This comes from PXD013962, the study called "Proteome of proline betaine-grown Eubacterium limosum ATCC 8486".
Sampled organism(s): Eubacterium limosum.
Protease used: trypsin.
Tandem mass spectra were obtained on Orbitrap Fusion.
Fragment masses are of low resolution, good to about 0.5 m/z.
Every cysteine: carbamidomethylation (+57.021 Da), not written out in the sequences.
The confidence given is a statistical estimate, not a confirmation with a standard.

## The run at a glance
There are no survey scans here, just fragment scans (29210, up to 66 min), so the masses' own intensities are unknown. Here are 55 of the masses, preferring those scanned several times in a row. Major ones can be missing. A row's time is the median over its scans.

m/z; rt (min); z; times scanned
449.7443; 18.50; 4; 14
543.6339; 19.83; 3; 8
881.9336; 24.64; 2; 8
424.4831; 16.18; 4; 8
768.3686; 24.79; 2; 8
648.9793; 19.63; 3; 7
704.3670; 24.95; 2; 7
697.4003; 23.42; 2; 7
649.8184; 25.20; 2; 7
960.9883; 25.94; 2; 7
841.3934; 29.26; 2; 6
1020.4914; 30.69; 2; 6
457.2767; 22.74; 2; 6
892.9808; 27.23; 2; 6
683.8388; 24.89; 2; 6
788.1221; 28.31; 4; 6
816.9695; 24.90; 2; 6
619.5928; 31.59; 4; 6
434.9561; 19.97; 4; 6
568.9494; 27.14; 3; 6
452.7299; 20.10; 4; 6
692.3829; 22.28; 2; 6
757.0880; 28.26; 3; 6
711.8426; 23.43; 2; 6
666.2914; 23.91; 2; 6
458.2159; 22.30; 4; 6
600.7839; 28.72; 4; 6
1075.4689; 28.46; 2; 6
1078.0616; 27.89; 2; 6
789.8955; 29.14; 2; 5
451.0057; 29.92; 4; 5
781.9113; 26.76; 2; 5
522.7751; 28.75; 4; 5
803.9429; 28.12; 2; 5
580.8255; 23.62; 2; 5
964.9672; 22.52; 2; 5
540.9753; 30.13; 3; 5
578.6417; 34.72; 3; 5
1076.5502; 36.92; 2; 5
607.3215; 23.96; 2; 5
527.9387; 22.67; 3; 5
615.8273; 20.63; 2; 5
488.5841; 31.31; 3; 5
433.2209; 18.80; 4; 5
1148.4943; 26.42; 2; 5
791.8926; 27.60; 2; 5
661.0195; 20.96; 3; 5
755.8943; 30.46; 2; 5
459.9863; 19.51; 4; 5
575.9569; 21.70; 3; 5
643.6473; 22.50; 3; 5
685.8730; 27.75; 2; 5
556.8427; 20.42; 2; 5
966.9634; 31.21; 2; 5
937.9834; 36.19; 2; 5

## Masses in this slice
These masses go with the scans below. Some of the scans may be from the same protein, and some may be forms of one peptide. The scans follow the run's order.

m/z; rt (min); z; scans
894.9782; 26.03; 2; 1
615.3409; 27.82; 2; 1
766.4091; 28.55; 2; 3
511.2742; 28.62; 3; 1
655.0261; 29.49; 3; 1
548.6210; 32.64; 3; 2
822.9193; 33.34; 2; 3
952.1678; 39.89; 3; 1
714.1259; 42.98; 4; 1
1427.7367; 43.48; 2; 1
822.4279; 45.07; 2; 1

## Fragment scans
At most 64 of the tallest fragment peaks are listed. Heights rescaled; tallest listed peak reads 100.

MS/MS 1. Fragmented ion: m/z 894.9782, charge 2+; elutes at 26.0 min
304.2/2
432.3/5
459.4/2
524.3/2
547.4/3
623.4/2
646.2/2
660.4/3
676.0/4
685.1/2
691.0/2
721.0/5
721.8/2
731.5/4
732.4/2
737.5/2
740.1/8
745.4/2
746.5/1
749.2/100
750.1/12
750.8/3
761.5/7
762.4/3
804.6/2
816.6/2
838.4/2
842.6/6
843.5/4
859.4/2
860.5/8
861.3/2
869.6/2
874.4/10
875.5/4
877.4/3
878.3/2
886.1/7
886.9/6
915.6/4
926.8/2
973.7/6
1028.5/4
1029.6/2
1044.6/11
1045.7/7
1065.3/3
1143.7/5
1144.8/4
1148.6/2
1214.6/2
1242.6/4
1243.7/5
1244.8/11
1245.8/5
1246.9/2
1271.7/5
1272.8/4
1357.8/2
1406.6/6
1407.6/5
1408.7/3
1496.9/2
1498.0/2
Best candidate: YEPQGAVAVITIDREK
Confidence: 99%
From: short-chain-enoyl-CoA hydratase (B2M23_01190, A0AAC9QRI4)
Peak annotations: y3 432.3, b6 646.2, y5 660.4, y14-H2O++ 740.1, b7 745.4, y14++ 749.2, y6 761.5, y6 iso1 762.4, b8 816.6, y7 874.4, y7 iso1 875.5, precursor-H2O++ 886.1, b9 915.6, y8 973.7, b10 1028.5, b10 iso1 1029.6, y9 1044.6, y9 iso1 1045.7, y10 1143.7, y10 iso1 1144.8, b12 1242.6, y12 1271.7, y12 iso1 1272.8, b13 1357.8

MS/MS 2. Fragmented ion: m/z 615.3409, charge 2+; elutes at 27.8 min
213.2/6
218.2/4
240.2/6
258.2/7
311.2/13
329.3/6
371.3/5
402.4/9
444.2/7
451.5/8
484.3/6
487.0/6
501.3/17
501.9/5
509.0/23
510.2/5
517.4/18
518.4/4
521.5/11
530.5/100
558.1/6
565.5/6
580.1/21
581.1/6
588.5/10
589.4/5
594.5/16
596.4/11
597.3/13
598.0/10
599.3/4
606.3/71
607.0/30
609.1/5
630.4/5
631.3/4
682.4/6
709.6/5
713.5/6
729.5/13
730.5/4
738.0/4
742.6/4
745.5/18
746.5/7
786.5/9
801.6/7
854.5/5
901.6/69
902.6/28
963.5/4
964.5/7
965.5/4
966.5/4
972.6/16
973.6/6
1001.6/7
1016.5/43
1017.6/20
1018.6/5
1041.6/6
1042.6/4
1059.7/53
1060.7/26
Best candidate: VIDGVDLETIR
Confidence: 99%
From: a variant or close relative of short-chain-enoyl-CoA hydratase (B2M23_01190, A0AAC9QRI4)
Peak annotations: b2 213.2, y3-H2O 371.3, b5 484.3, y4-NH3 501.3, b6 599.3, precursor-H2O++ 606.3

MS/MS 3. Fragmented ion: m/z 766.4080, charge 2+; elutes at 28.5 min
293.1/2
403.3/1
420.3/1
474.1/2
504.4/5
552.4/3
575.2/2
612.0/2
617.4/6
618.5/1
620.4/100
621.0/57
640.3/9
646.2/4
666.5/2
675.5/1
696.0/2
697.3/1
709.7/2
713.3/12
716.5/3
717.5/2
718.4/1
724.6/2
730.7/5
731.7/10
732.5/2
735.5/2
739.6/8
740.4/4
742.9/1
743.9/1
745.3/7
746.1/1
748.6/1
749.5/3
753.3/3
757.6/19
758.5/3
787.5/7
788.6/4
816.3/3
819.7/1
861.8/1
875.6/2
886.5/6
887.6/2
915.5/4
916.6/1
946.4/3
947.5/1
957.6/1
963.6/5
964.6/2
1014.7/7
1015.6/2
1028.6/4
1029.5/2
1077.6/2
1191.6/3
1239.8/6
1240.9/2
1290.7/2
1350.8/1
Compared with scan 1, this peptide measures about 257.14 Da lighter. The peaks in common include scan 1's b6, b7, b8, b9 and b10. Moved by the same mass: scan 1's y6 to 504.4 (y4 here), y7 to 617.4 (y5 here), y8 to 716.5 (y6 here), y9 to 787.5 (y7 here), y10 to 886.5 (y8 here).
Best candidate: YEPQGAVAVITIDR
Confidence: 99%
From: short-chain-enoyl-CoA hydratase (B2M23_01190, A0AAC9QRI4)
Peak annotations: y4 504.4, y5 617.4, y5 iso1 618.5, y12++ 620.4, b6 646.2, y6 716.5, b7 745.3, precursor-H2O++ 757.6, y7 787.5, y7 iso1 788.6, b8 816.3, y8 886.5, y8 iso1 887.6, b9 915.5, b9 iso1 916.6, y10 1014.7, y10 iso1 1015.6, b10 1028.6, b10 iso1 1029.5, y12 1239.8, y12 iso1 1240.9

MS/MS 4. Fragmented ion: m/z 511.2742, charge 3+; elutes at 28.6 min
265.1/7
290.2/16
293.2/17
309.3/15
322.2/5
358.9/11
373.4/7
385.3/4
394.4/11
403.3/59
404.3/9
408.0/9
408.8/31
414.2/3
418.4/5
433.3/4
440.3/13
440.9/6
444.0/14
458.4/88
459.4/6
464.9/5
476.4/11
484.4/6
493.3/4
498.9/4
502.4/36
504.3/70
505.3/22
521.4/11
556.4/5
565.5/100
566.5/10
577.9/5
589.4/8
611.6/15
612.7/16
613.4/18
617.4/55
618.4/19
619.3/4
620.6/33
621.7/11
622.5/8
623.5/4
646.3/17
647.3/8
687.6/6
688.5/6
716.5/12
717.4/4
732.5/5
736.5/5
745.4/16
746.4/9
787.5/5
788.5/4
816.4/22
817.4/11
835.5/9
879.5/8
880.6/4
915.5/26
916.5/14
The same neutral mass as scan 3, in a different charge state and at about the same time. The peaks in common include that scan's b7, b8, b9, y4, y5, y6, y7 and y12++.
Best candidate: YEPQGAVAVITIDR
Confidence: 99%
From: short-chain-enoyl-CoA hydratase (B2M23_01190, A0AAC9QRI4)
Peak annotations: a2 265.1, y2 290.2, b2 293.2, y5++ 309.3, y6++ 358.9, b7++ 373.4, y7++ 394.4, y3 403.3, y3 iso1 404.3, b8++ 408.8, y8++ 444.0, b9++ 458.4, y4 504.3, y4 iso1 505.3, b11-H2O++ 556.4, b11++ 565.5, y5 617.4, y12++ 620.6, b6 646.3, b6 iso1 647.3, y6 716.5, y6 iso1 717.4, b7 745.4, b7 iso1 746.4, y7 787.5, b8 816.4, b8 iso1 817.4, b9 915.5, b9 iso1 916.5

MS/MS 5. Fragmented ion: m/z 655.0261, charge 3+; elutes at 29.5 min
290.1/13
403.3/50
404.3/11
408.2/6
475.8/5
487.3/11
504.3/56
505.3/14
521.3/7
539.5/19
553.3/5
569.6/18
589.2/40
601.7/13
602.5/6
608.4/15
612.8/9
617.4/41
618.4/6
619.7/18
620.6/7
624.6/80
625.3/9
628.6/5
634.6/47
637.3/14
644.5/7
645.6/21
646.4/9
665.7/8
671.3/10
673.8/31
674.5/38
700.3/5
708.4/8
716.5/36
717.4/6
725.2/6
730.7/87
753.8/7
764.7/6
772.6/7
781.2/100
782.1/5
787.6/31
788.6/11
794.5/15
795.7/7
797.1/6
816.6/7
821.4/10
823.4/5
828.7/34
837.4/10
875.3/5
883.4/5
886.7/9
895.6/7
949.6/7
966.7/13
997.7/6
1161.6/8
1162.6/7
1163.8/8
Compared with scan 3, this peptide measures about 431.26 Da heavier. Shared peaks include that scan's y4, y5, y6 and y7.
Best candidate: GFVKYEPQGAVAVITIDR
Confidence: 99%
From: short-chain-enoyl-CoA hydratase (B2M23_01190, A0AAC9QRI4)
Peak annotations: y2 290.1, y3 403.3, y4-NH3 487.3, y4 504.3, y4 iso1 505.3, b10++ 539.5, b11++ 589.2, y5 617.4, y5 iso1 618.4, b12++ 624.6, b13++ 673.8, y6 716.5, y6 iso1 717.4, b14++ 730.7, b15++ 781.2, y7 787.6, y7 iso1 788.6, b7 821.4, b16-H2O++ 828.7, b16++ 837.4, y8 or b17-NH3++ 886.7, b8 949.6

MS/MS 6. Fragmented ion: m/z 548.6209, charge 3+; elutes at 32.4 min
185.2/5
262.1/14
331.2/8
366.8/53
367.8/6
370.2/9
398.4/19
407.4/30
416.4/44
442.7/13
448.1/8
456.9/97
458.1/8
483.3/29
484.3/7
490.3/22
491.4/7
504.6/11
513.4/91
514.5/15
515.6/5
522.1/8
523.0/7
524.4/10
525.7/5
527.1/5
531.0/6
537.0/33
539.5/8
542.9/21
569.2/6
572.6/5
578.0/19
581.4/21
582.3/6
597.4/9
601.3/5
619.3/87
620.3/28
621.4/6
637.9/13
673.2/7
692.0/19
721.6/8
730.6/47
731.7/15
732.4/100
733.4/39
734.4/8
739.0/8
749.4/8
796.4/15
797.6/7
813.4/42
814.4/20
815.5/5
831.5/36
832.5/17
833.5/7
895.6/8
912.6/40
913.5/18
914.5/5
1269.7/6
Best candidate: ALNALNSEVLEDLDK
Confidence: 99%
From: short-chain-enoyl-CoA hydratase (B2M23_01190, A0AAC9QRI4)
Peak annotations: b2 185.2, y2 262.1, y6++ 366.8, b4 370.2, b8-H2O++ 398.4, b8++ or y7-H2O++ 407.4, y7++ 416.4, b9++ 456.9, b5 483.3, b5 iso1 484.3, y4 490.3, y4 iso1 491.4, b10++ 513.4, y9++ 524.4, precursor-H2O+++ 542.9, b11++ 578.0, y10++ 581.4, b6 597.4, y5-H2O 601.3, y5 619.3, y5 iso1 620.3, y11++ 637.9, b13++ 692.0, y13-H2O++ 721.6, y13++ 730.6, y6 732.4, y6 iso1 733.4, b14++ 749.4, b8-NH3 796.4, b8-NH3 iso1 797.6, b8 813.4, b8 iso1 814.4, y7 831.5, y7 iso1 832.5, b9-NH3 895.6, b9 912.6, b9 iso1 913.5, b12 1269.7

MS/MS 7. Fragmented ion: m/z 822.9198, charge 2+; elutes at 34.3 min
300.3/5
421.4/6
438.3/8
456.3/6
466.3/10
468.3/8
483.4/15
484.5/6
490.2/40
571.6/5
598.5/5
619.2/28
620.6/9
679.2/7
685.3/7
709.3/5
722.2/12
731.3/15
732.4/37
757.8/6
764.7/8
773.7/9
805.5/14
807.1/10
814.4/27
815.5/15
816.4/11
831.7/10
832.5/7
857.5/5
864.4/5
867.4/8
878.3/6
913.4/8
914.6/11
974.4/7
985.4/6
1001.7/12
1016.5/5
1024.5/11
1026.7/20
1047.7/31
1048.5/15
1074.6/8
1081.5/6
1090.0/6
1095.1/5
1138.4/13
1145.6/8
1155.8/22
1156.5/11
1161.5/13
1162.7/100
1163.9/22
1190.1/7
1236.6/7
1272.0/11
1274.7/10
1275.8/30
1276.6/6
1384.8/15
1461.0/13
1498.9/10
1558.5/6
Against scan 6, this peptide measures about 0.98 Da heavier. The peaks in common include that scan's b5, y4, y5, y6 and y7.
Best candidate: ALNALN[Deamidated]SEVLEDLDK
Confidence: 75%
Other contenders: ALN[Deamidated]ALNSEVLEDLDK, probability 20%
From: short-chain-enoyl-CoA hydratase (B2M23_01190, A0AAC9QRI4)
Peak annotations under the best match: b5-NH3 466.3, b5 483.4, b5 iso1 484.5, y4 490.2, b6 598.5, y5 619.2, b7 685.3, y13-H2O++ 722.2, y13++ 731.3, y6 732.4, y7 831.7, b9 913.4, b10 1026.7, y9 1047.7, y10-NH3 1145.6, b11 1155.8, y10 1162.7, y10 iso1 1163.9, y11 1275.8, y11 iso1 1276.6, y13 1461.0, b14 1498.9

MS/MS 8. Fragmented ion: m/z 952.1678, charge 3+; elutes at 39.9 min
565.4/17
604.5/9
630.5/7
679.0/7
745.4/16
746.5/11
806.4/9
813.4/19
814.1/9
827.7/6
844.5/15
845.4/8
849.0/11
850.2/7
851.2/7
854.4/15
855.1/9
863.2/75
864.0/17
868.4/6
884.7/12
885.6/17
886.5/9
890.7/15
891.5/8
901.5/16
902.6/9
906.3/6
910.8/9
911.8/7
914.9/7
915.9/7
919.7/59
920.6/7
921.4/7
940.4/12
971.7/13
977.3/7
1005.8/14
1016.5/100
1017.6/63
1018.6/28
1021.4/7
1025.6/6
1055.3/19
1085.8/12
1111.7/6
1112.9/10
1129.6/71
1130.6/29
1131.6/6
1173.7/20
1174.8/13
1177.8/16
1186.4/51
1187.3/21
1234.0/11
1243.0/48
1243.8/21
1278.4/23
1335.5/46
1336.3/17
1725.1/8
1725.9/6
Best candidate: ALNALNSEVLEDLDKVIDGVDLDNIR at M+1
Confidence: 90%
From: short-chain-enoyl-CoA hydratase (B2M23_01190, A0AAC9QRI4)
Peak annotations: y10++ 565.4, y5 630.5, y12++ 679.0, y6 745.4, b8 813.4, y7 844.5, y7 iso1 845.4, b16++ 863.2, y24+++ 890.7, y8 901.5, y8 iso1 902.6, y16++ 914.9, b17++ 919.7, y17++ 971.7, b18++ 977.3, b19++ 1005.8, y9 1016.5, y9 iso1 1017.6, y18++ 1021.4, b10 1025.6, b20++ 1055.3, y19++ 1085.8, y10-H2O 1111.7, b21++ 1112.9, y10 1129.6, y10 iso1 1130.6, y21++ 1186.4, y22++ 1243.0, y23++ 1278.4, y24++ 1335.5, b16 1725.1, b16 iso1 1725.9

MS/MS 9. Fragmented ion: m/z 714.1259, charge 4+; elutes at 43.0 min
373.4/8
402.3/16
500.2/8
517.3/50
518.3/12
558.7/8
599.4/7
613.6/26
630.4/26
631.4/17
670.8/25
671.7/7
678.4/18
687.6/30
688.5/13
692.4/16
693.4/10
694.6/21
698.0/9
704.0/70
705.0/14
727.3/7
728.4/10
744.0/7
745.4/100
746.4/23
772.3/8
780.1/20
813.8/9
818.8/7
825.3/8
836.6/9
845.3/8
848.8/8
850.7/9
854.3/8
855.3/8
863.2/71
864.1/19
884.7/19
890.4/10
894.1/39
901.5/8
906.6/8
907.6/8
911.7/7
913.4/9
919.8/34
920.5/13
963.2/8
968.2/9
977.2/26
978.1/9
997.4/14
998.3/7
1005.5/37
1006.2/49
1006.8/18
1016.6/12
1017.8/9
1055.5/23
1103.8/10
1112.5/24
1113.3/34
Best candidate: ALNALNSEVLEDLDKVIDGVDLDNIR
Confidence: 90%
From: short-chain-enoyl-CoA hydratase (B2M23_01190, A0AAC9QRI4)
Peak annotations: y6++ 373.4, y3 402.3, y4-NH3 500.2, y4 517.3, y4 iso1 518.3, y5 630.4, y6 745.4, y6 iso1 746.4, b15++ 813.8, y15++ 850.7, b16++ 863.2, y8 901.5, b17++ 919.8, b18-H2O++ 968.2, b18++ 977.2, b19++ 1005.5, y9 1016.6, b20++ 1055.5, b21-H2O++ 1103.8, b21++ or y10-NH3 1112.5

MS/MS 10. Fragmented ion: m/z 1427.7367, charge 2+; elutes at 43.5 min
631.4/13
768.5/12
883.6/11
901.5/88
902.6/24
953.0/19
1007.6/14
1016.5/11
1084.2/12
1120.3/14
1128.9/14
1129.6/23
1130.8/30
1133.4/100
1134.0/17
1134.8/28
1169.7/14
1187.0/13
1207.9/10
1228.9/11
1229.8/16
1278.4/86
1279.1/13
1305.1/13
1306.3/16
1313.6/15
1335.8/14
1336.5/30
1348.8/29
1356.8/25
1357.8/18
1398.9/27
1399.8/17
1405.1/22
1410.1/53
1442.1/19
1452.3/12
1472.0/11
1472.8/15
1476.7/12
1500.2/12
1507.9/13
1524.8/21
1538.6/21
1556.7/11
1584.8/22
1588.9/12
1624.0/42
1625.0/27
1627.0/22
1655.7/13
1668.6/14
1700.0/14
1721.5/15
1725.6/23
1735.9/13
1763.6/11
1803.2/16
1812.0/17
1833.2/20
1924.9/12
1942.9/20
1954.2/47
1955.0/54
Best candidate: ALNALN[Deamidated]SEVLEDLDKVIDGVDLDNIR
Confidence: 50%
Other contenders: ALN[Deamidated]ALNSEVLEDLDKVIDGVDLDNIR, probability 40%
From: short-chain-enoyl-CoA hydratase (B2M23_01190, A0AAC9QRI4)
Peak annotations under the best match: y8-H2O 883.6, y8 901.5, y8 iso1 902.6, y9 1016.5, y10 1129.6, y11 1228.9, y23++ 1278.4, y24++ 1335.8, y12 1356.8, y12 iso1 1357.8, y13 1472.0, y14 1584.8, b15 1627.0, y15 1700.0, y16-NH3 1812.0, y17-NH3 1924.9, b18 1954.2, b18 iso1 1955.0

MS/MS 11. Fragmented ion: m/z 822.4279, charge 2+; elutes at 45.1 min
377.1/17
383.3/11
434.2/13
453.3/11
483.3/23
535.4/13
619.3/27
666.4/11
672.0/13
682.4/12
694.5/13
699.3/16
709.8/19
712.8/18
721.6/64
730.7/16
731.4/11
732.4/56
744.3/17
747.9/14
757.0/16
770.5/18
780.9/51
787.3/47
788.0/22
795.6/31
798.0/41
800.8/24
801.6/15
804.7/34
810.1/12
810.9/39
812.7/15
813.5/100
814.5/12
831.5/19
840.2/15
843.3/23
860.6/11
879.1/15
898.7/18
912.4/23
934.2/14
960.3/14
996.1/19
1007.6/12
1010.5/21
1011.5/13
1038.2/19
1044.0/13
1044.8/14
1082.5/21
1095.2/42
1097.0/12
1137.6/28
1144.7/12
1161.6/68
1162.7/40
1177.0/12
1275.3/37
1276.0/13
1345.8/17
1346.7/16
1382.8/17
Same neutral mass as scan 6, in a different charge state, but 13 min later. Recurring here: that scan's b5, b9, y5, y6 and y7.
Best candidate: ALNALNSEVLEDLDK
Confidence: 99%
From: short-chain-enoyl-CoA hydratase (B2M23_01190, A0AAC9QRI4)
Peak annotations: b5 483.3, y5 619.3, b7-H2O 666.4, y13-H2O++ 721.6, y6 732.4, y14++ 787.3, y7 831.5, b9 912.4, b10-H2O 1007.6, b11-NH3 1137.6, y10 1161.6, y10 iso1 1162.7, y12 1345.8, y12 iso1 1346.7, b13 1382.8

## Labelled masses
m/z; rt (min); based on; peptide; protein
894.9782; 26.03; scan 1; YEPQGAVAVITIDREK; short-chain-enoyl-CoA hydratase (A0AAC9QRI4)
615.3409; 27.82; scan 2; VIDGVDLETIR; a variant or close relative of short-chain-enoyl-CoA hydratase (A0AAC9QRI4)
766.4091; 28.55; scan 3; YEPQGAVAVITIDR; short-chain-enoyl-CoA hydratase (A0AAC9QRI4)
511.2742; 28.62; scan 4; YEPQGAVAVITIDR; short-chain-enoyl-CoA hydratase (A0AAC9QRI4)
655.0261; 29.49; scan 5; GFVKYEPQGAVAVITIDR; short-chain-enoyl-CoA hydratase (A0AAC9QRI4)
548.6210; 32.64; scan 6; ALNALNSEVLEDLDK; short-chain-enoyl-CoA hydratase (A0AAC9QRI4)
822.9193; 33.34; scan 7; ALNALN[Deamidated]SEVLEDLDK (site uncertain); short-chain-enoyl-CoA hydratase (A0AAC9QRI4)
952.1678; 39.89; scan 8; ALNALNSEVLEDLDKVIDGVDLDNIR at M+1; short-chain-enoyl-CoA hydratase (A0AAC9QRI4)
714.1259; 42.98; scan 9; ALNALNSEVLEDLDKVIDGVDLDNIR; short-chain-enoyl-CoA hydratase (A0AAC9QRI4)
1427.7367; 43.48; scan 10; ALNALN[Deamidated]SEVLEDLDKVIDGVDLDNIR (site uncertain); short-chain-enoyl-CoA hydratase (A0AAC9QRI4)
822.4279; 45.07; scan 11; ALNALNSEVLEDLDK; short-chain-enoyl-CoA hydratase (A0AAC9QRI4)

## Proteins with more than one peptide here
- Scans 1, 2, 3, 4, 5, 6, 7, 8, 9, 10 and 11: 6 peptides of short-chain-enoyl-CoA hydratase (B2M23_01190, A0AAC9QRI4) or of its close relatives.